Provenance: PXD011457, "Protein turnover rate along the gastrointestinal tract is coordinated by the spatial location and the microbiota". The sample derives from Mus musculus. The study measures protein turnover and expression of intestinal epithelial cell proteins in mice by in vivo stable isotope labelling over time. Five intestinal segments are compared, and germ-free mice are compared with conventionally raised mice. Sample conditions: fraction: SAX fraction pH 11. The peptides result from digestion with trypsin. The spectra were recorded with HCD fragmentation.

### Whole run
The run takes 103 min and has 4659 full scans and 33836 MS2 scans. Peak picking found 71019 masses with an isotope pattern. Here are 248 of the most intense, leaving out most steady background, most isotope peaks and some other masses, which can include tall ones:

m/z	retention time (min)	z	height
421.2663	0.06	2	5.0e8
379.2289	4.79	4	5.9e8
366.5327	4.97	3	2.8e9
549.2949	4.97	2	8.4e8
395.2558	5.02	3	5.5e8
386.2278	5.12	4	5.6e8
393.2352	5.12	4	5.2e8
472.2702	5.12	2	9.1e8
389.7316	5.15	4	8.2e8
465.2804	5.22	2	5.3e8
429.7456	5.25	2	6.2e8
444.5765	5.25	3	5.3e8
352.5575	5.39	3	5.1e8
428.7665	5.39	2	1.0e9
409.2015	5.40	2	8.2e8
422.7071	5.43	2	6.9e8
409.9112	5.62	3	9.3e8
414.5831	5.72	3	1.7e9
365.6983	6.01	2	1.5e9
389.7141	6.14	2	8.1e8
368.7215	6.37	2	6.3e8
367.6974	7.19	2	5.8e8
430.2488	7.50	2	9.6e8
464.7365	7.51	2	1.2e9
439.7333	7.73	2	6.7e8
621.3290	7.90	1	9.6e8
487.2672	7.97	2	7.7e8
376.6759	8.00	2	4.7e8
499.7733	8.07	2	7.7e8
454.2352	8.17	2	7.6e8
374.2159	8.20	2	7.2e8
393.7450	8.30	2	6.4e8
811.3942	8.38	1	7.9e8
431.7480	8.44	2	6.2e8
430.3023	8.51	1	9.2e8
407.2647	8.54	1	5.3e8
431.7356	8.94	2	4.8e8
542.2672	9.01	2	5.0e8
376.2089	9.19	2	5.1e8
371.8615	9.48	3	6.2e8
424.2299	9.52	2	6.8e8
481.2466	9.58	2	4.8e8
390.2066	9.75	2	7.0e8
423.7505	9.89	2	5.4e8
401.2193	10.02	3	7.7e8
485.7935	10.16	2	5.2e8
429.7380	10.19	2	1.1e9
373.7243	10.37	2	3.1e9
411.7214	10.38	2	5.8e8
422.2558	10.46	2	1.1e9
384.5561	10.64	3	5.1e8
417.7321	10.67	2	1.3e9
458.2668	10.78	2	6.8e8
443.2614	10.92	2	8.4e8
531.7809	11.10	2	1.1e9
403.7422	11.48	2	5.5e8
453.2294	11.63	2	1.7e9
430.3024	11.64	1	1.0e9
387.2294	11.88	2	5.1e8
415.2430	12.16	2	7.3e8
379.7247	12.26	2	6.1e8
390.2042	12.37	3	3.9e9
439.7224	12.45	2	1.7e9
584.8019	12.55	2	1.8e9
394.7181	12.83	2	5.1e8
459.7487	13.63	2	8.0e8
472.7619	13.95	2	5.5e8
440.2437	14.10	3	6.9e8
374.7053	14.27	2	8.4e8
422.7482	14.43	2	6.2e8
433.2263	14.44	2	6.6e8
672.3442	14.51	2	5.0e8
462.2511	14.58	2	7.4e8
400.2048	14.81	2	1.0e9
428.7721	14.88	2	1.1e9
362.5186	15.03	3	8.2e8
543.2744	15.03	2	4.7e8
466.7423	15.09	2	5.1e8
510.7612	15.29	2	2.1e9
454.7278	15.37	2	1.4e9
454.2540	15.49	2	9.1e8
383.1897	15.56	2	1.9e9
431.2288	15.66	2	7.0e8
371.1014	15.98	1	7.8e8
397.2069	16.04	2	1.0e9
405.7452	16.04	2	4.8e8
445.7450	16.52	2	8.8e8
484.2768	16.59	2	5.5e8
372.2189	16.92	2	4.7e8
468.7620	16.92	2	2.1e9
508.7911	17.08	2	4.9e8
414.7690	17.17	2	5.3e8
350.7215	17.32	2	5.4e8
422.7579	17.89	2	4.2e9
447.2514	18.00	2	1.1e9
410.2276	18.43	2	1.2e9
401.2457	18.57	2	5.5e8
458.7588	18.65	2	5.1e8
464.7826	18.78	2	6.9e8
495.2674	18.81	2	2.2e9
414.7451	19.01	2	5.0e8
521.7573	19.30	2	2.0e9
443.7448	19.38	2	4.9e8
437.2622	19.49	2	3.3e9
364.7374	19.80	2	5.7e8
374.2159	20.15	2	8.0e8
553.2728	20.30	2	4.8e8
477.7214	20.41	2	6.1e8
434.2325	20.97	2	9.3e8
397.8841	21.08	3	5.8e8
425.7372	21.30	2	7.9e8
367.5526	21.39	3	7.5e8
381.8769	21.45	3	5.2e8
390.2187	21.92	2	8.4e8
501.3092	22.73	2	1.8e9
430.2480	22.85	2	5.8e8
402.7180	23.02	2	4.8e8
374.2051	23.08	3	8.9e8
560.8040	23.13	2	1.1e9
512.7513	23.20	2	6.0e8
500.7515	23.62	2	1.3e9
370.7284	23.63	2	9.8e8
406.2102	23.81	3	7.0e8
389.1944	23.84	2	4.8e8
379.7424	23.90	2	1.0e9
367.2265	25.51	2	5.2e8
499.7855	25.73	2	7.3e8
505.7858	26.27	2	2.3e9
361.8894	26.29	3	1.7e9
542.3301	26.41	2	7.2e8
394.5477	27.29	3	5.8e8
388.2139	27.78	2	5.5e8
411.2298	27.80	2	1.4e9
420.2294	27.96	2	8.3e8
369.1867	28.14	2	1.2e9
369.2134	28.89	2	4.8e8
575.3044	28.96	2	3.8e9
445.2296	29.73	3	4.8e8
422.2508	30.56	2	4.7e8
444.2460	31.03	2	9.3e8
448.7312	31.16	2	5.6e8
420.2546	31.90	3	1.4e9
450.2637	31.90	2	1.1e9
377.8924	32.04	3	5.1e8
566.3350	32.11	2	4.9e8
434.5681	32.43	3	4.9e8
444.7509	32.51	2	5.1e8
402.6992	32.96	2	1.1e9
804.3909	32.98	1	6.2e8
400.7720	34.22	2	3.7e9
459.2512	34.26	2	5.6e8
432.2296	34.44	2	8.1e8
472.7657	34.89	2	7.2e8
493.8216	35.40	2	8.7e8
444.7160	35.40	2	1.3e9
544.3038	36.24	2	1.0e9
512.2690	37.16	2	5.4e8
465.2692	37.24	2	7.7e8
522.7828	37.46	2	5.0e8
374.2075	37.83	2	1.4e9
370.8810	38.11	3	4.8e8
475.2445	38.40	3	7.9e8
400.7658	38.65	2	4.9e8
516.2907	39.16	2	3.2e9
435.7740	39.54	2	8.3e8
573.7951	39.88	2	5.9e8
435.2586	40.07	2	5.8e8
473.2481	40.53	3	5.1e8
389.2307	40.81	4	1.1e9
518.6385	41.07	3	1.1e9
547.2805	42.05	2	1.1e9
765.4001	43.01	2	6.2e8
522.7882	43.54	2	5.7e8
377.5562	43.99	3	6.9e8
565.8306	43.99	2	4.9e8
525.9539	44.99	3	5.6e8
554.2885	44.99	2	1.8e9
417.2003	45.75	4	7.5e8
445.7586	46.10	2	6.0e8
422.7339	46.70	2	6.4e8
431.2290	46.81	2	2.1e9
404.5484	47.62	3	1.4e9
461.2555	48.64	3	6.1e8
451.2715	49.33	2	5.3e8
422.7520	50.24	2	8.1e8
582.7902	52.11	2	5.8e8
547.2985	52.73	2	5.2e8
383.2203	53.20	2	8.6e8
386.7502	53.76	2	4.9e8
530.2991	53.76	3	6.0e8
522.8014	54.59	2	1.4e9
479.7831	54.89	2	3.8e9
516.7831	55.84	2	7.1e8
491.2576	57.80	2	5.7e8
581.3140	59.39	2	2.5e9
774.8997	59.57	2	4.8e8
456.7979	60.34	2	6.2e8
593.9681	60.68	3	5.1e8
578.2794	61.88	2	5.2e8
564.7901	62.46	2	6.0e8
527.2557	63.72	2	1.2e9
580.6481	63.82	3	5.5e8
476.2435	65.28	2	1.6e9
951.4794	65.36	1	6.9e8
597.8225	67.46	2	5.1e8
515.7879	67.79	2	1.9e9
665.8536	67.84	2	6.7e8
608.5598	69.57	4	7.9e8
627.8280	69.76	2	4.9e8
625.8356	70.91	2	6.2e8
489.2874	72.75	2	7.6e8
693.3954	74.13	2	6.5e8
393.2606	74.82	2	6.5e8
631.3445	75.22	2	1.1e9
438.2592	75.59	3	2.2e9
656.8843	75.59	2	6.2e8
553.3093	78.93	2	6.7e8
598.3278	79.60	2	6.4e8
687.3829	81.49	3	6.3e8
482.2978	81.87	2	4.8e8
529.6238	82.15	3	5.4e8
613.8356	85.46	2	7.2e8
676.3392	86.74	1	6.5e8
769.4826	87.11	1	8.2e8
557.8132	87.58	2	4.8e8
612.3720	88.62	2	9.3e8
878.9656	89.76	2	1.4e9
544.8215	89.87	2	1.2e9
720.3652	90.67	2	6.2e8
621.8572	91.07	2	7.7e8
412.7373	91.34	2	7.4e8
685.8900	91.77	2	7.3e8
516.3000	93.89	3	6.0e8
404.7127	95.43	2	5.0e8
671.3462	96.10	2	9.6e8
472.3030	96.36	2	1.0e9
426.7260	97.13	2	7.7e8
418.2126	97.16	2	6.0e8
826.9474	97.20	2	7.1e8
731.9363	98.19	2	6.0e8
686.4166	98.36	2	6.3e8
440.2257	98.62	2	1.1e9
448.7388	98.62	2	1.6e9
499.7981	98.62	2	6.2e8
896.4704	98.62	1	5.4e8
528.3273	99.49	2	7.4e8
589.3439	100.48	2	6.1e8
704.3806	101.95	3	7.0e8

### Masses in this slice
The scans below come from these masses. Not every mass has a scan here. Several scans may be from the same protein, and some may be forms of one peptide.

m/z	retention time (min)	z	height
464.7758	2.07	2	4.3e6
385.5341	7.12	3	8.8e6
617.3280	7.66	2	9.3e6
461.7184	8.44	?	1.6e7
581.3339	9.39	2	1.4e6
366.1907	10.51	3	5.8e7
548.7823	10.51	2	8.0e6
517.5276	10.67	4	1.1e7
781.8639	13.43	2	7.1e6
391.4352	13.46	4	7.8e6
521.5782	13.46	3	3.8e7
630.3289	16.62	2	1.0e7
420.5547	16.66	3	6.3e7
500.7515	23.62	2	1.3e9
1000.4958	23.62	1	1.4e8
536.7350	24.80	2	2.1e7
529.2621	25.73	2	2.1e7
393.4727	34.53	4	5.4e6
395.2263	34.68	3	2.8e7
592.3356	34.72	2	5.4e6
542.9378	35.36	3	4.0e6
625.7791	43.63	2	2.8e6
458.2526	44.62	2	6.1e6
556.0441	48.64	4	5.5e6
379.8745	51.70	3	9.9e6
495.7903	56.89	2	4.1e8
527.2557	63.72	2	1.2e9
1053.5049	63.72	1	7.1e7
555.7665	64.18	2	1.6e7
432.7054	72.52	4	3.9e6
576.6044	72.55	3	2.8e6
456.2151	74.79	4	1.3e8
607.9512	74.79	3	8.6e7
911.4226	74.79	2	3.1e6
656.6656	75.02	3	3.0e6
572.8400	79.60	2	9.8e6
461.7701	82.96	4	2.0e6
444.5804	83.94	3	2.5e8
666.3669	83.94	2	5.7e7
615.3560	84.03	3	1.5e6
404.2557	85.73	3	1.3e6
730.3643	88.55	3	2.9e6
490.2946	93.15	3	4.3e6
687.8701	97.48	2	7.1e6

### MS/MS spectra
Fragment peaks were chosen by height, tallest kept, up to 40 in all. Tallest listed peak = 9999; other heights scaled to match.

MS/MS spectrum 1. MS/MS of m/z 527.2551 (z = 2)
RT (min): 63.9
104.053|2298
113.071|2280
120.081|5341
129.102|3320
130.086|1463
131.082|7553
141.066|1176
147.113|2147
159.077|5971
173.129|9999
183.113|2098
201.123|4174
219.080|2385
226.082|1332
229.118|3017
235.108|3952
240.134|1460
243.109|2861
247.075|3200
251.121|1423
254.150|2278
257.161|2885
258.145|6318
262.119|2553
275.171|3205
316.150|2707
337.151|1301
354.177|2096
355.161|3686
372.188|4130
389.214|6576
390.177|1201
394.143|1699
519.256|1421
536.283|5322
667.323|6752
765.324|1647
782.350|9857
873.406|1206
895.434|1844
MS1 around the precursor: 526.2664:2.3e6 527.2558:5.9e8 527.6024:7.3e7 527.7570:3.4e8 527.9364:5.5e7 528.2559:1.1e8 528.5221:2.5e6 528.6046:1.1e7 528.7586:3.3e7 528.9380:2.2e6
Fragment matches: 147.113 -> y1, 275.171 -> y2, 389.214 -> y3, 536.283 -> y4, 667.323 -> y5, 782.350 -> y6, 895.434 -> y7, 159.077 -> b2, 129.102 -> y1-H2O, 130.086 -> y1-NH3, 257.161 -> y2-H2O, 258.145 -> y2-NH3, 372.188 -> y3-NH3, 519.256 -> y4-NH3, 765.324 -> y6-NH3, 141.066 -> b2-H2O, 254.150 -> b3-H2O, 131.082 -> a2, 173.129 -> SL-CO internal, 183.113 -> SL-H2O internal, 201.123 -> SL internal, 219.080 -> DM-CO internal, 229.118 -> LD internal, 243.109 -> NQ internal, 247.075 -> DM internal, 262.119 -> FN internal, 316.150 -> SLD internal, 390.177 -> FNQ internal, 394.143 -> DMF internal, 104.053 -> imm(M), 120.081 -> imm(F)
Shortlist:
1. ASLDMFNQK, probability 99%
Protein: Hydroxymethylglutaryl-CoA synthase, mitochondrial (Hmgcs2, P54869)

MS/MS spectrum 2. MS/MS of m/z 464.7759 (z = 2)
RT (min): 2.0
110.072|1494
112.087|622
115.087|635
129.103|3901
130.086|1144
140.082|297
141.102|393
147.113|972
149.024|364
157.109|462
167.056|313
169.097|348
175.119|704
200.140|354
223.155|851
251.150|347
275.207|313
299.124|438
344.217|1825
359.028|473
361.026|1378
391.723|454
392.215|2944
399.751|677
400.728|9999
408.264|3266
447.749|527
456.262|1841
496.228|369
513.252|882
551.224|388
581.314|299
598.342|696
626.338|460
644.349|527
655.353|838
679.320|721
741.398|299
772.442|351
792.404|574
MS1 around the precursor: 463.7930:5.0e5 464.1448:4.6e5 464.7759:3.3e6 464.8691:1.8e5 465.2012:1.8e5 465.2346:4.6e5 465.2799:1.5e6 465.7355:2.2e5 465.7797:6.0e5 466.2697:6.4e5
Fragment matches: 147.113 -> y1, 772.442 -> y6, 513.252 -> b4, 626.338 -> b5, 391.723 -> b6++, 129.103 -> y1-H2O, 130.086 -> y1-NH3, 496.228 -> b4-NH3, 598.342 -> a5, 456.262 -> parent-NH3++, 112.087 -> imm(R-NH3)
Shortlist:
1. RNNQIRK, probability 90%
Protein: Small ribosomal subunit protein eS1 (Rps3a, P97351)

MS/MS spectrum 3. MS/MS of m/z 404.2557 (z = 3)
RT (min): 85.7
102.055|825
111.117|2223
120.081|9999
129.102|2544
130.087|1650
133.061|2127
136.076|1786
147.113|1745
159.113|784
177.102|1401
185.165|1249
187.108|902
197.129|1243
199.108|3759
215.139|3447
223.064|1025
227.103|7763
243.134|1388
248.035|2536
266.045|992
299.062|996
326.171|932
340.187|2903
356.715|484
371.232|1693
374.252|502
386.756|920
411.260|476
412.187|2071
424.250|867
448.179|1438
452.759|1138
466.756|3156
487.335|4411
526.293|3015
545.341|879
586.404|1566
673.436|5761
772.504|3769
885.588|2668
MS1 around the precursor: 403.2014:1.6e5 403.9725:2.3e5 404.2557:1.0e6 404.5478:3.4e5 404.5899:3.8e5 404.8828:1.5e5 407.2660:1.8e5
Fragment matches: 147.113 -> y1, 374.252 -> y3, 487.335 -> y4, 586.404 -> y5, 673.436 -> y6, 772.504 -> y7, 386.756 -> y7++, 885.588 -> y8, 371.232 -> y10+++, 197.129 -> b2, 326.171 -> b3, 129.102 -> y1-H2O, 130.087 -> y1-NH3, 340.187 -> PEI internal, 102.055 -> imm(E)
Shortlist:
1. VPEIVSVLRAK, probability 99%
Protein: Maestro heat-like repeat-containing protein family member 1 (Mroh1, E0CZ22)

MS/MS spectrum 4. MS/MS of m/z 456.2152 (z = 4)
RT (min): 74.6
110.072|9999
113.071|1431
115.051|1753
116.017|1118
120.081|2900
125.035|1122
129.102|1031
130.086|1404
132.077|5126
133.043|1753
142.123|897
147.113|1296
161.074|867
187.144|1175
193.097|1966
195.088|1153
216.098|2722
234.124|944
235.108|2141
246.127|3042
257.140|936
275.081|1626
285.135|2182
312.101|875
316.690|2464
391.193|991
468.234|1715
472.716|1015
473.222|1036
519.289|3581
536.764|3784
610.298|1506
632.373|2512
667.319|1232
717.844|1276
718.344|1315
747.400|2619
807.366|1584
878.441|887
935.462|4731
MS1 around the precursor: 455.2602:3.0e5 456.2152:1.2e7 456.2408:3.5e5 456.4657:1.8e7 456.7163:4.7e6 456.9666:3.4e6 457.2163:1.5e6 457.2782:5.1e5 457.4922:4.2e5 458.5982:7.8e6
Fragment matches: 147.113 -> y1, 519.289 -> y4, 632.373 -> y5, 316.690 -> y5++, 747.400 -> y6, 878.441 -> y7, 935.462 -> y8, 468.234 -> y8++, 536.764 -> y9++, 610.298 -> y10++, 667.319 -> y11++, 717.844 -> y12++, 275.081 -> b2, 129.102 -> y1-H2O, 130.086 -> y1-NH3, 195.088 -> HG internal, 216.098 -> TN internal, 257.140 -> FH-CO internal, 285.135 -> FH internal, 110.072 -> imm(H), 120.081 -> imm(F), 133.043 -> imm(C(cam)), 718.344 -> y12++ 13C
Shortlist:
1. NC(cam)LTNFHGMDLTRDK, probability 99%
Protein: Small ribosomal subunit protein eS1 (Rps3a, P97351)

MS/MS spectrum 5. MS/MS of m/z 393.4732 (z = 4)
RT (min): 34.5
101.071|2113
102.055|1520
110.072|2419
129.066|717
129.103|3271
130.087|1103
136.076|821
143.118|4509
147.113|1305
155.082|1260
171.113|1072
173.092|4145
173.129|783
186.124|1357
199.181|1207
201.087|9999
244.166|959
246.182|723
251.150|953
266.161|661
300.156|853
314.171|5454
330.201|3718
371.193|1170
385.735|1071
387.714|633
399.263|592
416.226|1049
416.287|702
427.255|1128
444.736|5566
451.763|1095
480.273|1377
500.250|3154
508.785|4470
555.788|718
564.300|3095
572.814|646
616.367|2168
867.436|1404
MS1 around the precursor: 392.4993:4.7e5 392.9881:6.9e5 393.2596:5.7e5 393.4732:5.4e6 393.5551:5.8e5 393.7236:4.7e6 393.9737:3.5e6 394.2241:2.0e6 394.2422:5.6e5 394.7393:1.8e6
Fragment matches: 147.113 -> y1, 451.763 -> y7++, 480.273 -> y8++, 508.785 -> y9++, 572.814 -> y10++, 201.087 -> b2, 314.171 -> b3, 427.255 -> b4, 129.103 -> y1-H2O, 130.087 -> y1-NH3, 385.735 -> y6-NH3++, 564.300 -> y10-NH3++, 173.092 -> a2, 399.263 -> a4, 101.071 -> imm(Q), 102.055 -> imm(E)
Shortlist:
1. AELLQGGDSLRQRK, probability 99%
Protein: Vesicle transport protein SEC20 (Bnip1, Q6QD59)

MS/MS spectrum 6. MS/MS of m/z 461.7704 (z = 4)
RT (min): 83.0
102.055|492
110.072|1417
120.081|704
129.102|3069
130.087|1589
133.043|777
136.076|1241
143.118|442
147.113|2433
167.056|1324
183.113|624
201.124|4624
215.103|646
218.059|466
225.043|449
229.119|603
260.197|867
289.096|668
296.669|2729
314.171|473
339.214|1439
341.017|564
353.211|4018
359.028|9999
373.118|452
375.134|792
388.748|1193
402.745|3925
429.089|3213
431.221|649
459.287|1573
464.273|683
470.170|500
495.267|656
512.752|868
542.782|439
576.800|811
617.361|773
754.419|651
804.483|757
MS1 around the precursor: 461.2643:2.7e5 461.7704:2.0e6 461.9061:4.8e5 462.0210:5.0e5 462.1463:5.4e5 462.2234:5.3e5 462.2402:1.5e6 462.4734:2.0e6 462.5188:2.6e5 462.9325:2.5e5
Fragment matches: 147.113 -> y1, 260.197 -> y2, 464.273 -> b4, 296.669 -> b5++, 353.211 -> b6++, 804.483 -> b7, 402.745 -> b7++, 459.287 -> b8++, 129.102 -> y1-H2O, 130.087 -> y1-NH3, 120.081 -> b2-NH3++, 314.171 -> DVV internal, 373.118 -> PC(cam)D internal, 375.134 -> C(cam)DV internal, 470.170 -> PPC(cam)D internal, 110.072 -> imm(H), 133.043 -> imm(C(cam))
Shortlist:
1. VRAHQLVLPPC(cam)DVVIK, probability 90%
Protein: Constitutive coactivator of PPAR-gamma-like protein 1 (FAM120A, Q6A0A9) (or a close relative)

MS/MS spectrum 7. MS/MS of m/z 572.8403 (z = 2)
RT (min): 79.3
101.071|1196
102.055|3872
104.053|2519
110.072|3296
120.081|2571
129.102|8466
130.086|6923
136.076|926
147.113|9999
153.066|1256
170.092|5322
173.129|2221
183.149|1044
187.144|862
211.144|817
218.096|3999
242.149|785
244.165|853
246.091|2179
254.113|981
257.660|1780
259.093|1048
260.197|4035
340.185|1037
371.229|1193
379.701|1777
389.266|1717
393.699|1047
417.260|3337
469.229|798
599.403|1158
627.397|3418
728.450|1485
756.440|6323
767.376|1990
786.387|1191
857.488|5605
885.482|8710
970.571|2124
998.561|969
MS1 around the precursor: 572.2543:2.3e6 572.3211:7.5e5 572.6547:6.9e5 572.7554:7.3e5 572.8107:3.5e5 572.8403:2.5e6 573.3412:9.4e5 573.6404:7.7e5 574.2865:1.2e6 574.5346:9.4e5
Fragment matches: 147.113 -> y1, 260.197 -> y2, 417.260 -> b3, 257.660 -> b4++, 627.397 -> b5, 756.440 -> b6, 885.482 -> b7, 998.561 -> b8, 129.102 -> y1-H2O, 130.086 -> y1-NH3, 371.229 -> y3-H2O, 389.266 -> a3, 599.403 -> a5, 857.488 -> a7, 970.571 -> a8, 183.149 -> IP-CO internal, 211.144 -> IP internal, 259.093 -> EE internal, 340.185 -> PLE internal, 469.229 -> PLEE internal, 102.055 -> imm(E), 120.081 -> imm(F)
Shortlist:
1. RFIPLEELK, probability 99%
Protein: Thymocyte nuclear protein 1 (Thyn1, Q91YJ3)

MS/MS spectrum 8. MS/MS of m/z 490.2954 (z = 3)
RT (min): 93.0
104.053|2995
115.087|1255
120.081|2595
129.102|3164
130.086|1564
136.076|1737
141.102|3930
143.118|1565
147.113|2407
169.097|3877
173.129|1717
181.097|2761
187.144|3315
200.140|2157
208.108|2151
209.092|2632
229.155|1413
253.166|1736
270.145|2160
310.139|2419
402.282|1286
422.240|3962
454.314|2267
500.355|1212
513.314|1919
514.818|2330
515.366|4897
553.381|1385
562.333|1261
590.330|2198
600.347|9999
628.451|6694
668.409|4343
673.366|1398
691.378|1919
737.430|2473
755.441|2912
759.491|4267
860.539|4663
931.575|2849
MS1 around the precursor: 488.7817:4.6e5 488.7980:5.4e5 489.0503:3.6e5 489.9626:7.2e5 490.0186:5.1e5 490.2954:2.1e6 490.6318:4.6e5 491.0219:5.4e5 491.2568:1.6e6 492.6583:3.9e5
Fragment matches: 147.113 -> y1, 402.282 -> y3, 515.366 -> y4, 628.451 -> y5, 759.491 -> y6, 860.539 -> y7, 931.575 -> y8, 514.818 -> y9++, 129.102 -> y1-H2O, 130.086 -> y1-NH3, 229.155 -> y2-NH3, 208.108 -> b2-H2O, 209.092 -> b2-NH3, 310.139 -> b3-NH3, 422.240 -> b4-H2O, 590.330 -> b6-H2O, 691.378 -> b7-H2O, 141.102 -> PA-CO internal, 169.097 -> PA internal, 270.145 -> PAT internal, 104.053 -> imm(M)
Shortlist:
1. QPTLPATMLIRVK with an M+1 precursor, probability 99%
Protein: Nuclear pore complex protein Nup50 (Nup50, Q9JIH2)

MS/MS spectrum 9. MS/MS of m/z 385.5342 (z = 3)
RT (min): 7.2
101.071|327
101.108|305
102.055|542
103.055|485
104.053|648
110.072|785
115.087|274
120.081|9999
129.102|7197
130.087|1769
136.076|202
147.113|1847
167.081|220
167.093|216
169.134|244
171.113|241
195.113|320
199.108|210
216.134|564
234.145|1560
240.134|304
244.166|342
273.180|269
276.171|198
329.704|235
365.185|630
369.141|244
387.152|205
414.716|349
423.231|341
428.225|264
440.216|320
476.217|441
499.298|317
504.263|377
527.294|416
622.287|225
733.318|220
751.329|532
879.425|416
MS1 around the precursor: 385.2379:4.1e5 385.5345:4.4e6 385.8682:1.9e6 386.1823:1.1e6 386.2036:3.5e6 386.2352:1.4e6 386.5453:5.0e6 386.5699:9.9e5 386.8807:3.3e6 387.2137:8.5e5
Fragment matches: 147.113 -> y1, 234.145 -> y2, 365.185 -> y3, 622.287 -> y5, 751.329 -> y6, 879.425 -> y7, 440.216 -> y7++, 504.263 -> y8++, 276.171 -> b2, 129.102 -> y1-H2O, 130.087 -> y1-NH3, 216.134 -> y2-H2O, 476.217 -> y4-NH3, 733.318 -> y6-H2O, 369.141 -> EEQ-H2O internal, 387.152 -> EEQ internal, 101.071 -> imm(Q), 101.108 -> imm(K), 102.055 -> imm(E), 104.053 -> imm(M), 120.081 -> imm(F)
Shortlist:
1. FKKEEQMSK, probability 99%
Protein: Acyl-coenzyme A thioesterase THEM4 (Them4, Q3UUI3)

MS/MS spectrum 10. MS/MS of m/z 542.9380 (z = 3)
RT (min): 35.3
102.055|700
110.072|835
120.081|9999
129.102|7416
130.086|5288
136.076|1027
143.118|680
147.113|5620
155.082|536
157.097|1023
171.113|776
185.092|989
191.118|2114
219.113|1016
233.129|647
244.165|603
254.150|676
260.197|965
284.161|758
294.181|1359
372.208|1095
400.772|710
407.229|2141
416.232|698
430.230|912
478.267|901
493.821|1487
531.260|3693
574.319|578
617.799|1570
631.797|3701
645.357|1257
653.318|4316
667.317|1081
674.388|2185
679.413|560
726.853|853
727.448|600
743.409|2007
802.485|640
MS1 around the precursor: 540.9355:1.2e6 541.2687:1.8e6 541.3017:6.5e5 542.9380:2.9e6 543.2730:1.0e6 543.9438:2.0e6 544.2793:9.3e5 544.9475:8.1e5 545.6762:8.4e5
Fragment matches: 147.113 -> y1, 294.181 -> y2, 430.230 -> b7++, 531.260 -> b9++, 631.797 -> b12++, 667.317 -> b13++, 129.102 -> y1-H2O, 130.086 -> y1-NH3, 726.853 -> y14-H2O++, 157.097 -> VG internal, 191.118 -> AF-CO internal, 219.113 -> AF internal, 102.055 -> imm(E), 120.081 -> imm(F)
Shortlist:
1. RRNVGFESDSGGAFK, probability 90%
Protein: Nuclear pore complex protein Nup50 (Nup50, Q9JIH2)

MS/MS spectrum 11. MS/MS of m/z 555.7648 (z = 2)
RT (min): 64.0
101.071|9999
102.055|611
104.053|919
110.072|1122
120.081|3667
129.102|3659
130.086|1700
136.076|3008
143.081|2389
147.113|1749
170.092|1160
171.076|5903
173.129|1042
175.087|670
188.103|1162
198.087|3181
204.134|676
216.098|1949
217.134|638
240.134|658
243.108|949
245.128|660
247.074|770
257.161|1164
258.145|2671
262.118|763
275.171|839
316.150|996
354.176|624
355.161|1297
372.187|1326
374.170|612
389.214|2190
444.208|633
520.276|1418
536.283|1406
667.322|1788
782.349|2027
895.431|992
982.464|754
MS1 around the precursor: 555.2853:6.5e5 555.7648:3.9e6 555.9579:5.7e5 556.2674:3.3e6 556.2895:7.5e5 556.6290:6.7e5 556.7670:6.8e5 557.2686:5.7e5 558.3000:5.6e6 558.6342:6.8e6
Against scan 1, the neutral mass is about 57.02 Da heavier. Shared peaks include that scan's y1, y2, y3, y4, y5, y6 and y7. Shifted by that mass: scan 1's b2 to 216.098.
Fragment matches: 147.113 -> y1, 275.171 -> y2, 389.214 -> y3, 536.283 -> y4, 667.322 -> y5, 782.349 -> y6, 895.431 -> y7, 982.464 -> y8, 216.098 -> b2, 444.208 -> b4, 129.102 -> y1-H2O, 130.086 -> y1-NH3, 257.161 -> y2-H2O, 258.145 -> y2-NH3, 372.187 -> y3-NH3, 198.087 -> b2-H2O, 101.071 -> a1, 188.103 -> a2, 243.108 -> NQ internal, 247.074 -> DM internal, 262.118 -> FN internal, 316.150 -> SLD internal, 104.053 -> imm(M), 120.081 -> imm(F)
Shortlist:
1. (cam)-ASLDMFNQK, probability 90%
Protein: Hydroxymethylglutaryl-CoA synthase, mitochondrial (Hmgcs2, P54869)

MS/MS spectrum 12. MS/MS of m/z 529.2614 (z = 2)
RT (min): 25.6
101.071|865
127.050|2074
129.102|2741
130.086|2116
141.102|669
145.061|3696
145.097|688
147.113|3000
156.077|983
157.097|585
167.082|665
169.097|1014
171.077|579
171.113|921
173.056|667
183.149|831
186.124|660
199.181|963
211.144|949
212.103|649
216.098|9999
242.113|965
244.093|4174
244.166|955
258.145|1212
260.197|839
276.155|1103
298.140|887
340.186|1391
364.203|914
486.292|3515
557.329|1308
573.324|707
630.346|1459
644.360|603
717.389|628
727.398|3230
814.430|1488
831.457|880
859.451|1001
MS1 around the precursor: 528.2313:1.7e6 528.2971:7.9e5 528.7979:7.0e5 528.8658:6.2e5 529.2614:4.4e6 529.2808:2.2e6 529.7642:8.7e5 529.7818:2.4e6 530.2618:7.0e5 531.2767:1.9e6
Fragment matches: 147.113 -> y1, 276.155 -> y2, 486.292 -> y4, 573.324 -> y5, 630.346 -> y6, 727.398 -> y7, 364.203 -> y7++, 814.430 -> y8, 173.056 -> b1, 244.093 -> b2, 129.102 -> y1-H2O, 130.086 -> y1-NH3, 258.145 -> y2-H2O, 145.061 -> a1, 216.098 -> a2, 183.149 -> PL-CO internal, 211.144 -> PL internal, 242.113 -> SPG internal, 340.186 -> PLE internal
Shortlist:
1. (cam)-DASPGSPLEK, probability 85%
Protein: Hydroxymethylglutaryl-CoA synthase, mitochondrial (Hmgcs2, P54869)

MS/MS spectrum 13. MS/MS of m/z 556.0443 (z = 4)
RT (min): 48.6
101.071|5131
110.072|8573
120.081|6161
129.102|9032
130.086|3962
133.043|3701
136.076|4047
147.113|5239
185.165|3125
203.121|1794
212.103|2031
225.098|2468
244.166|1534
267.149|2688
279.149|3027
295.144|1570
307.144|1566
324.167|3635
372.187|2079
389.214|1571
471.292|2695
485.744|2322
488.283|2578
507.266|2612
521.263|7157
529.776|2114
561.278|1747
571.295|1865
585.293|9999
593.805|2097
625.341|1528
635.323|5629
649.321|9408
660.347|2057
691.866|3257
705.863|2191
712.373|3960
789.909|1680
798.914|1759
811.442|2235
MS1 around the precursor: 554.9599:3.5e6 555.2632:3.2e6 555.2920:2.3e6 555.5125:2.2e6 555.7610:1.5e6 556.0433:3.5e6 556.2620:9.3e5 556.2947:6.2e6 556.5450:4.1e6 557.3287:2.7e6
Fragment matches: 147.113 -> y1, 389.214 -> y3, 488.283 -> y4, 625.341 -> y5, 712.373 -> y6, 811.442 -> y7, 485.744 -> b8++, 324.167 -> b8+++, 521.263 -> b9++, 585.293 -> b10++, 649.321 -> b11++, 705.863 -> b12++, 798.914 -> b14++, 129.102 -> y1-H2O, 130.086 -> y1-NH3, 372.187 -> y3-NH3, 789.909 -> b14-H2O++, 225.098 -> SH internal, 101.071 -> imm(Q), 110.072 -> imm(H)
Shortlist:
1. RQGNERQTAQQIVSHVQNK, probability 99%
Protein: Constitutive coactivator of PPAR-gamma-like protein 1 (FAM120A, Q6A0A9)

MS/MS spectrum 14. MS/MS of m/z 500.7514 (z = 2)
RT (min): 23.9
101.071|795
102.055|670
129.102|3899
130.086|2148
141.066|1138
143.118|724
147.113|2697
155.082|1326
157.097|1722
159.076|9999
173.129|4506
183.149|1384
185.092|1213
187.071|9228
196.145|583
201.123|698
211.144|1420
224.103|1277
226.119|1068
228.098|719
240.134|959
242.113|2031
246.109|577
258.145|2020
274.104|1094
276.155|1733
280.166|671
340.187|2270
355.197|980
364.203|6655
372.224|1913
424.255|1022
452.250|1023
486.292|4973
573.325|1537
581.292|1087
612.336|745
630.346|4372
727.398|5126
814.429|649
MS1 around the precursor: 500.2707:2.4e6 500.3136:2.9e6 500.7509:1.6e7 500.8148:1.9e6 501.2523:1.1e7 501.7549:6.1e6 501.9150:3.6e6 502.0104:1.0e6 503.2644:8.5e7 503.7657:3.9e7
Relative to scan 12, this peptide measures about 57.02 Da lighter. Shared peaks include that scan's y1, y2, y4, y5, y6, y7, y7++ and y8. Moved by the same mass: that scan's b2 to 187.071.
Fragment matches: 147.113 -> y1, 276.155 -> y2, 486.292 -> y4, 573.325 -> y5, 630.346 -> y6, 727.398 -> y7, 364.203 -> y7++, 814.429 -> y8, 187.071 -> b2, 274.104 -> b3, 129.102 -> y1-H2O, 130.086 -> y1-NH3, 258.145 -> y2-H2O, 612.336 -> y6-H2O, 355.197 -> y7-H2O++, 159.076 -> a2, 246.109 -> a3, 155.082 -> PG internal, 157.097 -> SP-CO internal, 183.149 -> PL-CO internal, 185.092 -> SP internal, 211.144 -> PL internal, 224.103 -> SPG-H2O internal, 242.113 -> SPG internal, 340.187 -> PLE internal, 452.250 -> PGSPL internal, 581.292 -> PGSPLE internal, 102.055 -> imm(E)
Shortlist:
1. DASPGSPLEK, probability 99%
Protein: Hydroxymethylglutaryl-CoA synthase, mitochondrial (Hmgcs2, P54869)

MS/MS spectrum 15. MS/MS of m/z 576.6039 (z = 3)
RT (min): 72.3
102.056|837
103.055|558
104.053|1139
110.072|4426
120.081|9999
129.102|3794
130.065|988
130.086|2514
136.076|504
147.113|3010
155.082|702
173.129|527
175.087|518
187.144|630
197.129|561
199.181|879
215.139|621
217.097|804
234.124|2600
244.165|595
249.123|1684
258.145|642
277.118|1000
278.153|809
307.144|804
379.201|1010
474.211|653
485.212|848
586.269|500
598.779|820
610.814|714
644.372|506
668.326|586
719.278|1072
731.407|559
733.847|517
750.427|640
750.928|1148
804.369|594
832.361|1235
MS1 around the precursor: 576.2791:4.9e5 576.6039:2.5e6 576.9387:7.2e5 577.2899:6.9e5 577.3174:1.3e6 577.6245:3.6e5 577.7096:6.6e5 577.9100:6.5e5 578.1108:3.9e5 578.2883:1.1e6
Fragment matches: 147.113 -> y1, 278.153 -> y2, 379.201 -> y3, 610.814 -> y10++, 668.326 -> y11++, 733.847 -> y12++, 129.102 -> y1-H2O, 130.086 -> y1-NH3, 234.124 -> a2, 187.144 -> IT-CO internal, 197.129 -> IT-H2O internal, 215.139 -> IT internal, 104.053 -> imm(M), 110.072 -> imm(H), 120.081 -> imm(F), 136.076 -> imm(Y)
Shortlist:
1. NFMDTYRNGHITMK, probability 90%
Protein: Sterol O-acyltransferase 1 (Soat1, Q61263)

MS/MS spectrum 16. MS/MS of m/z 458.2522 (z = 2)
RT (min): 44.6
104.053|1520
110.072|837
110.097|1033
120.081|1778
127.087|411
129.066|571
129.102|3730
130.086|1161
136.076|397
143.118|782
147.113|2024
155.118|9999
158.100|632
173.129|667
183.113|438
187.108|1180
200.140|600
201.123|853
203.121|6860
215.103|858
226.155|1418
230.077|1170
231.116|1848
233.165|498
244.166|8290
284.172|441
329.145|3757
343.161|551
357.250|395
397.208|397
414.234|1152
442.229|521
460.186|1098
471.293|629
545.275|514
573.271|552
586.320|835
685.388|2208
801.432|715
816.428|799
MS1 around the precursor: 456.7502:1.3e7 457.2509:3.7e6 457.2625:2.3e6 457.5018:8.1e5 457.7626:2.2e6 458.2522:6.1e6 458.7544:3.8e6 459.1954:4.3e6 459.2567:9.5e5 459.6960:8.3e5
Fragment matches: 147.113 -> y1, 244.166 -> y2, 357.250 -> y3, 471.293 -> y4, 586.320 -> y5, 685.388 -> y6, 816.428 -> y7, 231.116 -> b2, 129.102 -> y1-H2O, 130.086 -> y1-NH3, 226.155 -> y2-H2O, 203.121 -> a2, 187.108 -> VD-CO internal, 215.103 -> VD internal, 230.077 -> DN internal, 329.145 -> VDN internal, 343.161 -> DNI internal, 442.229 -> VDNI internal, 460.186 -> MVDN internal, 104.053 -> imm(M)
Shortlist:
1. VMVDNIPK, probability 99%
Protein: Exocyst complex component 6B (Exoc6b, A6H5Z3)

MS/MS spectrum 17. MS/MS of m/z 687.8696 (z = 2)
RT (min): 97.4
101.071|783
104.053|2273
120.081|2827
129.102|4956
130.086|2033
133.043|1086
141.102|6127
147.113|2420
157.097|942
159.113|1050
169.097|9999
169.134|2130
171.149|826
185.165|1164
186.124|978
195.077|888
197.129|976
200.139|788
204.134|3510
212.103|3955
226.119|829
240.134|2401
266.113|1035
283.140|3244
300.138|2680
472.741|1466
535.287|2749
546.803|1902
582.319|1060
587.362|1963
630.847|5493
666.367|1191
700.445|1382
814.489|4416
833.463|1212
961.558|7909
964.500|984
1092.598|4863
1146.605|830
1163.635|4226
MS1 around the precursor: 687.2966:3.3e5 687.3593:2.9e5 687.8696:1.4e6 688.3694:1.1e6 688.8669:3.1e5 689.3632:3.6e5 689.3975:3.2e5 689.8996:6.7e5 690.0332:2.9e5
Fragment matches: 147.113 -> y1, 204.134 -> y2, 587.362 -> y5, 700.445 -> y6, 814.489 -> y7, 961.558 -> y8, 1092.598 -> y9, 546.803 -> y9++, 1163.635 -> y10, 582.319 -> y10++, 630.847 -> y11++, 212.103 -> b2, 283.140 -> b3, 472.741 -> b8++, 129.102 -> y1-H2O, 130.086 -> y1-NH3, 186.124 -> y2-H2O, 1146.605 -> y10-NH3, 141.102 -> PA-CO internal, 169.097 -> PA internal, 300.138 -> PAM internal, 104.053 -> imm(M), 120.081 -> imm(F)
Shortlist:
1. (carb)-APAMFNIRNIGK, probability 60%
Protein: Small ribosomal subunit protein eS1 (Rps3a, P97351), if the peptide is right

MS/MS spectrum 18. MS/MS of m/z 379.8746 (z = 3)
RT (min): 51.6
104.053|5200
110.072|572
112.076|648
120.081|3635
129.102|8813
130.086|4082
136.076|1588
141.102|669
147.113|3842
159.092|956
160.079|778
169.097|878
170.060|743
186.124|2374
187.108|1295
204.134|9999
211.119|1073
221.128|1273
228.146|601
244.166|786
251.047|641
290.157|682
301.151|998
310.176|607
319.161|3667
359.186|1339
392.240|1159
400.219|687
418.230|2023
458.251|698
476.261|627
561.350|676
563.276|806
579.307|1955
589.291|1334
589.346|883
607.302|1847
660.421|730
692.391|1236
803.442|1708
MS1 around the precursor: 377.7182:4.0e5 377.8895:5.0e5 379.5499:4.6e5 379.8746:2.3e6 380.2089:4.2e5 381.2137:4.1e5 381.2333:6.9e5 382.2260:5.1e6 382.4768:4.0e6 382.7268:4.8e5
Fragment matches: 147.113 -> y1, 204.134 -> y2, 319.161 -> y3, 418.230 -> y4, 359.186 -> b3, 607.302 -> b5, 129.102 -> y1-H2O, 130.086 -> y1-NH3, 186.124 -> y2-H2O, 187.108 -> y2-NH3, 301.151 -> y3-H2O, 400.219 -> y4-H2O, 589.291 -> b5-H2O, 579.307 -> a5, 228.146 -> AR internal, 476.261 -> ARFT internal, 104.053 -> imm(M), 120.081 -> imm(F)
Shortlist:
1. MARFTIVDGK, probability 99%
Protein: Mitochondrial inner membrane m-AAA protease component paraplegin (Spg7, Q3ULF4)

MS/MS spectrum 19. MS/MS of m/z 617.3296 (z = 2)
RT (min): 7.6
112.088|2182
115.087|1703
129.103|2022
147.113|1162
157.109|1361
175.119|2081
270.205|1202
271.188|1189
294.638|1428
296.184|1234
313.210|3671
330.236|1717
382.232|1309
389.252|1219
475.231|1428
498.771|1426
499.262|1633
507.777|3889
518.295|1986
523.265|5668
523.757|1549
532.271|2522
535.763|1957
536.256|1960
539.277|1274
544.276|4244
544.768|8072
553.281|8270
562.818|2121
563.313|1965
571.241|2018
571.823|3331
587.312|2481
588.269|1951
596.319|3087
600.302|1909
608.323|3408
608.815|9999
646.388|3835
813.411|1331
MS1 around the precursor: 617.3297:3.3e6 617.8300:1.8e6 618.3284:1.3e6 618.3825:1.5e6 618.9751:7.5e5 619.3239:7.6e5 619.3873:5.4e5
Fragment matches: no ion series assigned
Shortlist: not identified

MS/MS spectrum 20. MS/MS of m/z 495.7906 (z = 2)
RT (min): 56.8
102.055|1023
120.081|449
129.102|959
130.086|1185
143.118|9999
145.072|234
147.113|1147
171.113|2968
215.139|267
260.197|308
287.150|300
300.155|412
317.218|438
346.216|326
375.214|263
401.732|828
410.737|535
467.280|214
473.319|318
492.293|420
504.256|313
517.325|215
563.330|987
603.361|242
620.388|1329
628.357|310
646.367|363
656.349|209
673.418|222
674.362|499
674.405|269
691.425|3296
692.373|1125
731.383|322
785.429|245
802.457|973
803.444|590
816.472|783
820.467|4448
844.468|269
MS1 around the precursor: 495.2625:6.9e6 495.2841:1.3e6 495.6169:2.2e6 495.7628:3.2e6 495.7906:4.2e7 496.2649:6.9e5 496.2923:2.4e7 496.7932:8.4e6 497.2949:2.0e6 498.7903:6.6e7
Fragment matches: 147.113 -> y1, 260.197 -> y2, 317.218 -> y3, 473.319 -> y4, 620.388 -> y5, 691.425 -> y6, 346.216 -> y6++, 820.467 -> y7, 410.737 -> y7++, 467.280 -> y8++, 171.113 -> b2, 300.155 -> b3, 674.362 -> b6, 731.383 -> b7, 844.468 -> b8, 129.102 -> y1-H2O, 130.086 -> y1-NH3, 603.361 -> y5-NH3, 674.405 -> y6-NH3, 802.457 -> y7-H2O, 803.444 -> y7-NH3, 401.732 -> y7-H2O++, 656.349 -> b6-H2O, 143.118 -> a2, 646.367 -> a6, 816.472 -> a8, 375.214 -> AFR internal, 504.256 -> EAFR internal, 102.055 -> imm(E), 120.081 -> imm(F)
Shortlist:
1. GLEAFRGLK, probability 99%
Protein: Hydroxymethylglutaryl-CoA synthase, mitochondrial (Hmgcs2, P54869)

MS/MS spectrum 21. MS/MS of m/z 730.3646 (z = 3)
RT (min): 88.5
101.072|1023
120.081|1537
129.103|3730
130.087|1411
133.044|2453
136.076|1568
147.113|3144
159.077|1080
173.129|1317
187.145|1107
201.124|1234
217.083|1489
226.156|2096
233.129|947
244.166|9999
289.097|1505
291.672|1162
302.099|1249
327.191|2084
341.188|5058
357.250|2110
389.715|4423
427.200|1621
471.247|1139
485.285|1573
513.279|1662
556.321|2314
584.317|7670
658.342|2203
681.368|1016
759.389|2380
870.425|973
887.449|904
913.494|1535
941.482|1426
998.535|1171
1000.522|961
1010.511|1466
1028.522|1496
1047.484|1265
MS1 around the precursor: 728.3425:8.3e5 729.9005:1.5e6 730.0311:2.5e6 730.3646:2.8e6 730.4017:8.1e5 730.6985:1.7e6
Fragment matches: 147.113 -> y1, 244.166 -> y2, 357.250 -> y3, 658.342 -> y6, 759.389 -> y7, 887.449 -> y8, 1047.484 -> y9, 513.279 -> b5, 584.317 -> b6, 681.368 -> b7, 341.188 -> b7++, 389.715 -> b8++, 941.482 -> b9, 471.247 -> b9++, 1028.522 -> b10, 129.103 -> y1-H2O, 130.087 -> y1-NH3, 226.156 -> y2-H2O, 870.425 -> y8-NH3, 1010.511 -> b10-H2O, 485.285 -> a5, 556.321 -> a6, 913.494 -> a9, 1000.522 -> a10, 159.077 -> TG internal, 173.129 -> SL-CO internal, 201.124 -> SL internal, 289.097 -> C(cam)Q internal, 302.099 -> GED internal, 101.072 -> imm(Q), 133.044 -> imm(C(cam)), 136.076 -> imm(Y)
Shortlist:
1. GDRAIAPPYSLC(cam)QTGEDLPK with an M+1 precursor, probability 99%
Protein: OTU domain-containing protein 4 (Otud4, B2RRE7)

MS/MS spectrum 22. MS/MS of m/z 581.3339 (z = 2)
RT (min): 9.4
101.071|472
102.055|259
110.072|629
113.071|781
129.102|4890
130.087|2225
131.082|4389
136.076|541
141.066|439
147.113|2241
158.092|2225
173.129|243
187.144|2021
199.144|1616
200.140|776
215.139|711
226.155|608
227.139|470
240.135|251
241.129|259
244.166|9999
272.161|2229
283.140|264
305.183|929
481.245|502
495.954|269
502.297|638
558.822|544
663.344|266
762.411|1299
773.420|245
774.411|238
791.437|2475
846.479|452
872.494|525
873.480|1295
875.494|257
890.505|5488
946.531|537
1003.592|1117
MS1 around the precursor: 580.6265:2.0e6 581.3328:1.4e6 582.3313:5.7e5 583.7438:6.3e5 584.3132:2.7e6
Fragment matches: 147.113 -> y1, 305.183 -> y3, 791.437 -> y7, 890.505 -> y8, 1003.592 -> y9, 502.297 -> y9++, 272.161 -> b2, 129.102 -> y1-H2O, 130.087 -> y1-NH3, 773.420 -> y7-H2O, 774.411 -> y7-NH3, 872.494 -> y8-H2O, 873.480 -> y8-NH3, 131.082 -> a1, 244.166 -> a2, 101.071 -> imm(Q)
Shortlist:
1. (cam)-TLVTRTQGTK, probability 85%
Protein: Small ribosomal subunit protein eS1 (Rps3a, P97351)

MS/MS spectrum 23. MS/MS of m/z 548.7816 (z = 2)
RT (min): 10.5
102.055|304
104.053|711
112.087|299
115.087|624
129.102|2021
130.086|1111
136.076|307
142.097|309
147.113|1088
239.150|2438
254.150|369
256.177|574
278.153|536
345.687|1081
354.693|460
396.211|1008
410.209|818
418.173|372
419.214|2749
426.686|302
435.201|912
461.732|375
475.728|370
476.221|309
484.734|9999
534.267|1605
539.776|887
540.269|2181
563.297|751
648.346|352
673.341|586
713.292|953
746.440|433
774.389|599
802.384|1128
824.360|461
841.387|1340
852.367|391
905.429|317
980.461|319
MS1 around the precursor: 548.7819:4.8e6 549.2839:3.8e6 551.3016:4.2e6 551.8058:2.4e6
Fragment matches: 147.113 -> y1, 278.153 -> y2, 563.297 -> y4, 841.387 -> y6, 256.177 -> b2, 534.267 -> b4, 345.687 -> b5++, 410.209 -> b6++, 475.728 -> b7++, 129.102 -> y1-H2O, 130.086 -> y1-NH3, 824.360 -> y6-NH3, 980.461 -> y7-NH3, 239.150 -> b2-NH3, 673.341 -> b5-NH3, 802.384 -> b6-NH3, 539.776 -> parent-H2O++, 540.269 -> parent-NH3++, 435.201 -> RYD internal, 102.055 -> imm(E), 104.053 -> imm(M), 112.087 -> imm(R-NH3), 136.076 -> imm(Y)
Shortlist:
1. VRYDREMK, probability 99%
Protein: High mobility group protein B3 (Hmgb3, O54879)

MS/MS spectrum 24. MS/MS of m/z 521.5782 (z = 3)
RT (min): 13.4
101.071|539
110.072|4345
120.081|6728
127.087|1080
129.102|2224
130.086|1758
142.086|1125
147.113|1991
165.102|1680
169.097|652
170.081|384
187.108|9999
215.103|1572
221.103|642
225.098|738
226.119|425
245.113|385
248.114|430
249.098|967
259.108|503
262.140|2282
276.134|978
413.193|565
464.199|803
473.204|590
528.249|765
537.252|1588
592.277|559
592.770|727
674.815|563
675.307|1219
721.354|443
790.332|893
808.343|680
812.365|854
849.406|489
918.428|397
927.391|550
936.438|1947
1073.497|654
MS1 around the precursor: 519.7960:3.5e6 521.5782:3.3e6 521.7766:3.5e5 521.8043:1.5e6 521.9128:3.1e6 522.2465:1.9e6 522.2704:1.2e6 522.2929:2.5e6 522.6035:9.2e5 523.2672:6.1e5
Fragment matches: 147.113 -> y1, 262.140 -> y2, 721.354 -> y6, 849.406 -> y7, 936.438 -> y8, 1073.497 -> y9, 537.252 -> y9++, 674.815 -> y11++, 215.103 -> b2, 129.102 -> y1-H2O, 130.086 -> y1-NH3, 245.113 -> y2-NH3, 918.428 -> y8-H2O, 528.249 -> y9-H2O++, 592.277 -> y10-H2O++, 592.770 -> y10-NH3++, 473.204 -> b4-NH3, 187.108 -> a2, 225.098 -> HS internal, 276.134 -> FQ internal, 413.193 -> FQH internal, 101.071 -> imm(Q), 110.072 -> imm(H), 120.081 -> imm(F)
Shortlist:
1. DVFQHSQSRTDDK, probability 99%
Protein: Constitutive coactivator of PPAR-gamma-like protein 1 (FAM120A, Q6A0A9)

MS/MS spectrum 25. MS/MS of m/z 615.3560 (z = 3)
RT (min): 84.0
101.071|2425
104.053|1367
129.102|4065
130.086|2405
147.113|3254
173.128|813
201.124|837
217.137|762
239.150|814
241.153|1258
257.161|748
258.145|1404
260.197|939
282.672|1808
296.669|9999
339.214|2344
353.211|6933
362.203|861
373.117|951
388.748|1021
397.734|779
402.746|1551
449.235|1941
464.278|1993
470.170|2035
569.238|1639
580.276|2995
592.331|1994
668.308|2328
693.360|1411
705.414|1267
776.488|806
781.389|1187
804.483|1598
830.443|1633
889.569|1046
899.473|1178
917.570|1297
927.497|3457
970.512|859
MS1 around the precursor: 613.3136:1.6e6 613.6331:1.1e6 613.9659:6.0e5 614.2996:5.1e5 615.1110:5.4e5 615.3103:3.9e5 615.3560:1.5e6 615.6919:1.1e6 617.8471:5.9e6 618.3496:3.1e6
The same neutral mass as scan 6, at another charge. Shared peaks include that scan's b4, b5++, b6++, b7, b7++, y1 and y2.
Fragment matches: 147.113 -> y1, 260.197 -> y2, 830.443 -> y7, 927.497 -> y8, 464.278 -> b4, 592.331 -> b5, 296.669 -> b5++, 705.414 -> b6, 353.211 -> b6++, 804.483 -> b7, 402.746 -> b7++, 917.570 -> b8, 129.102 -> y1-H2O, 130.086 -> y1-NH3, 239.150 -> b2-NH3, 776.488 -> a7, 889.569 -> a8, 373.117 -> PC(cam)D internal, 470.170 -> PPC(cam)D internal, 569.238 -> PPC(cam)DV internal, 668.308 -> PPC(cam)DVV internal, 101.071 -> imm(Q)
Shortlist:
1. VRAHQLVLPPC(cam)DVVIK, probability 99%
Protein: Constitutive coactivator of PPAR-gamma-like protein 1 (FAM120A, Q6A0A9) (or a close relative)

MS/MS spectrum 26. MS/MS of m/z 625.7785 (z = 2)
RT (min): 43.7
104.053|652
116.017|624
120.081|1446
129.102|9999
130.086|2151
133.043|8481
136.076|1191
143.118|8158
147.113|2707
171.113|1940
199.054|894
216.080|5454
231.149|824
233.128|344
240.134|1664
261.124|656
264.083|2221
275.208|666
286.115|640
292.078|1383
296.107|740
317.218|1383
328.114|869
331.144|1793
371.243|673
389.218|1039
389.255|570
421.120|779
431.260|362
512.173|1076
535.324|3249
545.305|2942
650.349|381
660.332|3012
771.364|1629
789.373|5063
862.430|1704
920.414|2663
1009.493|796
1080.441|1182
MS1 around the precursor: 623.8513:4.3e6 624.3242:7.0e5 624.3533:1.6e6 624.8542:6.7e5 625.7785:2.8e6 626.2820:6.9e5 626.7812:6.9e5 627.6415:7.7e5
Fragment matches: 147.113 -> y1, 317.218 -> y3, 431.260 -> y4, 545.305 -> y6, 660.332 -> y7, 789.373 -> y8, 920.414 -> y9, 1080.441 -> y10, 171.113 -> b2, 331.144 -> b3, 129.102 -> y1-H2O, 130.086 -> y1-NH3, 771.364 -> y8-H2O, 143.118 -> a2, 264.083 -> C(cam)M-CO internal, 286.115 -> GGNG internal, 292.078 -> C(cam)M internal, 421.120 -> C(cam)ME internal, 104.053 -> imm(M), 133.043 -> imm(C(cam))
Shortlist:
1. GIC(cam)MEDGGNGIK, probability 99%
Protein: Tyrosine-protein kinase JAK1 (Jak1, P52332)

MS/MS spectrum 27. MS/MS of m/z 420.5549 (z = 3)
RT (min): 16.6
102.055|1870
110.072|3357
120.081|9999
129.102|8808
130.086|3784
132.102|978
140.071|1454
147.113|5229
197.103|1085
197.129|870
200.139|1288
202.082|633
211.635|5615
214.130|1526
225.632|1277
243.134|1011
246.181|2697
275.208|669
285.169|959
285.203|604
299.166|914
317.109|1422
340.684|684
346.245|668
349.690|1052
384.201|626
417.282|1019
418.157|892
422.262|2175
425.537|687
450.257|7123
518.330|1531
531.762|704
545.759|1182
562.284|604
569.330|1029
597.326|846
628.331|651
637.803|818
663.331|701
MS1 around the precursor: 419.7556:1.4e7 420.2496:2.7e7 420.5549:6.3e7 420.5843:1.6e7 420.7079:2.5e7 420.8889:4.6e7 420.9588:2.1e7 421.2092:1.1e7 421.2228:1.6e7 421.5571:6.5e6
Fragment matches: 147.113 -> y1, 246.181 -> y2, 562.284 -> y5, 663.331 -> y6, 214.130 -> b2, 450.257 -> b4, 225.632 -> b4++, 597.326 -> b5, 299.166 -> b5++, 349.690 -> b6++, 129.102 -> y1-H2O, 130.086 -> y1-NH3, 197.103 -> b2-NH3, 340.684 -> b6-H2O++, 384.201 -> b7-H2O++, 285.203 -> a3, 422.262 -> a4, 569.330 -> a5, 202.082 -> SN internal, 317.109 -> SND internal, 418.157 -> TSND internal, 110.072 -> imm(H), 120.081 -> imm(F)
Shortlist:
1. GRVHFTSNDVK, probability 99%
Protein: Coxsackievirus and adenovirus receptor homolog (Cxadr, P97792)

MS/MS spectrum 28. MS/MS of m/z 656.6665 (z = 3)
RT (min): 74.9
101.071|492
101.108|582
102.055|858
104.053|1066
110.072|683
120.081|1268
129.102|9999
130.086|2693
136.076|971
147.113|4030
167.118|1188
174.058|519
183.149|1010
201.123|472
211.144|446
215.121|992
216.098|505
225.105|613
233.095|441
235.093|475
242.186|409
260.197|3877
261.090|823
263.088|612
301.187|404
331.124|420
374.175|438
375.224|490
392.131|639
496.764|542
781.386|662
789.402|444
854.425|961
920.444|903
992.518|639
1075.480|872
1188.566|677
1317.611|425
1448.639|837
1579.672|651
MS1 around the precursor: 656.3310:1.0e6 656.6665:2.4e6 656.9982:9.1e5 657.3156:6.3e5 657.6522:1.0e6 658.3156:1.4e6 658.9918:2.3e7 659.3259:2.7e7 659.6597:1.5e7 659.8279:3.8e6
Fragment matches: 147.113 -> y1, 260.197 -> y2, 375.224 -> y3, 854.425 -> y14++, 129.102 -> y1-H2O, 130.086 -> y1-NH3, 242.186 -> y2-H2O, 101.108 -> a1, 331.124 -> TND internal, 374.175 -> MEI internal, 392.131 -> MME internal, 101.071 -> imm(Q), 102.055 -> imm(E), 104.053 -> imm(M)
Shortlist:
1. KMMEIMTREVQTNDLK with an M+1 precursor, probability 90%
Protein: Small ribosomal subunit protein eS1 (Rps3a, P97351)

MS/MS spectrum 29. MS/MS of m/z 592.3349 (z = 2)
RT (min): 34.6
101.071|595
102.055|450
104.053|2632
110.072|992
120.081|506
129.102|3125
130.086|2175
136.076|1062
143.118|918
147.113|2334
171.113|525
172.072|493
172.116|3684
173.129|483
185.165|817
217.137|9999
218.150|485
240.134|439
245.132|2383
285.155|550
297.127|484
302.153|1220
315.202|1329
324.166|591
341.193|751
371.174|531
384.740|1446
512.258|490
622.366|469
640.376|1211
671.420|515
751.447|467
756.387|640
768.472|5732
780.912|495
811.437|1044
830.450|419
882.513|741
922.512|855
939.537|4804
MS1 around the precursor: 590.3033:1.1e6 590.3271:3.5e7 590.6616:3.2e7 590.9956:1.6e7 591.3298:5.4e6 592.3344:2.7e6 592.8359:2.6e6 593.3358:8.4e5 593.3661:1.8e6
Fragment matches: 147.113 -> y1, 218.150 -> y2, 315.202 -> y3, 671.420 -> y6, 768.472 -> y7, 384.740 -> y7++, 882.513 -> y8, 939.537 -> y9, 245.132 -> b2, 302.153 -> b3, 756.387 -> b7, 129.102 -> y1-H2O, 130.086 -> y1-NH3, 751.447 -> y7-NH3, 922.512 -> y9-NH3, 217.137 -> a2, 143.118 -> LG-CO internal, 171.113 -> LG internal, 172.072 -> GN internal, 285.155 -> LGN internal, 341.193 -> PSR internal, 622.366 -> PSRLPA internal, 104.053 -> imm(M)
Shortlist:
1. MLGNPSRLPAK, probability 99%
Protein: Peptidyl-prolyl cis-trans isomerase FKBP8 (Fkbp8, O35465)

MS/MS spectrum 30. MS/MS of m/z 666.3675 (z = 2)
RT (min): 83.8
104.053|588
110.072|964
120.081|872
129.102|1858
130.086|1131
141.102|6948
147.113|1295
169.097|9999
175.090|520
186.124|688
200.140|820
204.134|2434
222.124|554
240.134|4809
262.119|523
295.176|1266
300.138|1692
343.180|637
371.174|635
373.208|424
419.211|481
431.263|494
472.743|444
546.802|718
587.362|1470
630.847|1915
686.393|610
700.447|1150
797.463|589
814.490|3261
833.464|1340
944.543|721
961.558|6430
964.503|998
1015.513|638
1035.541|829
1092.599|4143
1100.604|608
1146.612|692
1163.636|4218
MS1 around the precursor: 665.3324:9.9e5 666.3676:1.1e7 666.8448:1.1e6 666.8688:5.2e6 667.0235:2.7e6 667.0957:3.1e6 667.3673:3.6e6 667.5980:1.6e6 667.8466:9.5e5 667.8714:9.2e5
Fragment matches: 147.113 -> y1, 204.134 -> y2, 431.263 -> y4, 587.362 -> y5, 700.447 -> y6, 814.490 -> y7, 961.558 -> y8, 1092.599 -> y9, 546.802 -> y9++, 1163.636 -> y10, 630.847 -> y11++, 169.097 -> b2, 240.134 -> b3, 371.174 -> b4, 1015.513 -> b9, 129.102 -> y1-H2O, 130.086 -> y1-NH3, 186.124 -> y2-H2O, 797.463 -> y7-NH3, 1146.612 -> y10-NH3, 222.124 -> b3-H2O, 141.102 -> a2, 343.180 -> a4, 262.119 -> FN internal, 300.138 -> PAM internal, 104.053 -> imm(M), 120.081 -> imm(F)
Shortlist:
1. APAMFNIRNIGK, probability 99%
Protein: Small ribosomal subunit protein eS1 (Rps3a, P97351)

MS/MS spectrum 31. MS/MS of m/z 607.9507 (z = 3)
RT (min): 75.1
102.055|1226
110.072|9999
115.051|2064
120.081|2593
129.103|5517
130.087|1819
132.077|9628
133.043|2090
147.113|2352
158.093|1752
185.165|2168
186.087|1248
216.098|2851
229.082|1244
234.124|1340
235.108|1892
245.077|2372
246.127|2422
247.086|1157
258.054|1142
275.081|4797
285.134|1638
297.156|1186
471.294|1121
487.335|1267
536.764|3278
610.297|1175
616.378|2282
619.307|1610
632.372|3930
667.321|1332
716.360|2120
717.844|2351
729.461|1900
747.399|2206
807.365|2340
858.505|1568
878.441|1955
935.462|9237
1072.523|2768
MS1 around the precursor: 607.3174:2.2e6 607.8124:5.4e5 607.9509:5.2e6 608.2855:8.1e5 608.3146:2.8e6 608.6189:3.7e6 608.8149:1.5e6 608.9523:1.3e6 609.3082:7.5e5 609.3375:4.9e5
The same neutral mass as scan 4, at another charge and at about the same time. The peaks in common include scan 4's y5, y6, y7, y8, y9++, y10++, y11++ and y12++.
Fragment matches: 147.113 -> y1, 632.372 -> y5, 747.399 -> y6, 878.441 -> y7, 935.462 -> y8, 1072.523 -> y9, 536.764 -> y9++, 610.297 -> y10++, 667.321 -> y11++, 717.844 -> y12++, 275.081 -> b2, 129.103 -> y1-H2O, 130.087 -> y1-NH3, 258.054 -> b2-NH3, 247.086 -> a2, 216.098 -> TN internal, 285.134 -> FH internal, 110.072 -> imm(H), 120.081 -> imm(F), 133.043 -> imm(C(cam))
Shortlist:
1. NC(cam)LTNFHGMDLTRDK, probability 99%
Protein: Small ribosomal subunit protein eS1 (Rps3a, P97351)

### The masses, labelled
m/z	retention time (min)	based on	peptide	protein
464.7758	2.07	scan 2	RNNQIRK	Rps3a
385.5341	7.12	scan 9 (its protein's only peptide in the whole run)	FKKEEQMSK	Them4 (rests on one peptide)
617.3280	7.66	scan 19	unassigned	-
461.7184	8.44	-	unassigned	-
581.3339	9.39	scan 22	(cam)-TLVTRTQGTK	Rps3a
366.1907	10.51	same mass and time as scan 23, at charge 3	VRYDREMK	Hmgb3
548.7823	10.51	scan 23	VRYDREMK	Hmgb3
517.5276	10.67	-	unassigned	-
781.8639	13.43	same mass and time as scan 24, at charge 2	DVFQHSQSRTDDK	FAM120A
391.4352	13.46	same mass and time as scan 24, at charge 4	DVFQHSQSRTDDK	FAM120A
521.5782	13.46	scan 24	DVFQHSQSRTDDK	FAM120A
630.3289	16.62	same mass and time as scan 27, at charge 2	GRVHFTSNDVK	Cxadr
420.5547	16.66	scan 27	GRVHFTSNDVK	Cxadr
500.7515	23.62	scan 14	DASPGSPLEK	Hmgcs2
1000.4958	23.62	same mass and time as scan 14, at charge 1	DASPGSPLEK	Hmgcs2
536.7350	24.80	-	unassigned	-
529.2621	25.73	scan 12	(cam)-DASPGSPLEK	Hmgcs2
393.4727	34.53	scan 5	AELLQGGDSLRQRK	Bnip1
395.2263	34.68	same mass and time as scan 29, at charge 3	MLGNPSRLPAK	Fkbp8
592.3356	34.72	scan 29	MLGNPSRLPAK	Fkbp8
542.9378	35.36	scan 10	RRNVGFESDSGGAFK	Nup50
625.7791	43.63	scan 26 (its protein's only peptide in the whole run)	GIC(cam)MEDGGNGIK	Jak1 (rests on one peptide)
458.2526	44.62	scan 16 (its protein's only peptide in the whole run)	VMVDNIPK	Exoc6b (rests on one peptide)
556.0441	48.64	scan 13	RQGNERQTAQQIVSHVQNK	FAM120A
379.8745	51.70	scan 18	MARFTIVDGK	Spg7
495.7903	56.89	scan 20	GLEAFRGLK	Hmgcs2
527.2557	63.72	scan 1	ASLDMFNQK	Hmgcs2
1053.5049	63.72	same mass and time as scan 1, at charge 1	ASLDMFNQK	Hmgcs2
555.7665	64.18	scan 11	(cam)-ASLDMFNQK	Hmgcs2
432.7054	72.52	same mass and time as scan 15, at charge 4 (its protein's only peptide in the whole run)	NFMDTYRNGHITMK	Soat1 (rests on one peptide)
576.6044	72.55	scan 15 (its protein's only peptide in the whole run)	NFMDTYRNGHITMK	Soat1 (rests on one peptide)
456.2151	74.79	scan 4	NC(cam)LTNFHGMDLTRDK	Rps3a
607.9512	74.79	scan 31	NC(cam)LTNFHGMDLTRDK	Rps3a
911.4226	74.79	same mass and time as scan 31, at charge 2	NC(cam)LTNFHGMDLTRDK	Rps3a
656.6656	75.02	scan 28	KMMEIMTREVQTNDLK with an M+1 precursor	Rps3a
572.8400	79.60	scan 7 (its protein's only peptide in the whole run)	RFIPLEELK	Thyn1 (rests on one peptide)
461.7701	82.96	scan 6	VRAHQLVLPPC(cam)DVVIK	FAM120A (or a close relative)
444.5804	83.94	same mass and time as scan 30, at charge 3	APAMFNIRNIGK	Rps3a
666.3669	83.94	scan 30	APAMFNIRNIGK	Rps3a
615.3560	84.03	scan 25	VRAHQLVLPPC(cam)DVVIK	FAM120A (or a close relative)
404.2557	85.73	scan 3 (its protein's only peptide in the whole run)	VPEIVSVLRAK	Mroh1 (rests on one peptide)
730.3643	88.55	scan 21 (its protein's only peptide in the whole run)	GDRAIAPPYSLC(cam)QTGEDLPK with an M+1 precursor	Otud4 (rests on one peptide)
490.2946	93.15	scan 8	QPTLPATMLIRVK with an M+1 precursor	Nup50
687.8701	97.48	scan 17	(carb)-APAMFNIRNIGK (uncertain)	Rps3a, if the peptide is right

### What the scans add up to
- Scans 1, 11, 12, 14 and 20: 3 peptides of Hydroxymethylglutaryl-CoA synthase, mitochondrial (Hmgcs2, P54869). These scans cover residues 334-342, 359-367 and 428-437 of its 508 residues.
- Scans 2, 4, 22, 28, 30 and 31: 5 peptides of Small ribosomal subunit protein eS1 (Rps3a, P97351). These scans cover residues 35-56, 95-109, 146-152 and 167-182 of its 264 residues. Scan 17 may belong here too.
- Scans 6, 13, 24 and 25: 3 peptides of Constitutive coactivator of PPAR-gamma-like protein 1 (FAM120A, Q6A0A9). These scans cover residues 111-129, 269-284 and 305-317 of its 1112 residues. 1 of the peptides could also come from a close relative.
- Scans 8 and 10: 2 peptides of Nuclear pore complex protein Nup50 (Nup50, Q9JIH2). These scans cover residues 45-59 and 436-448 of its 466 residues.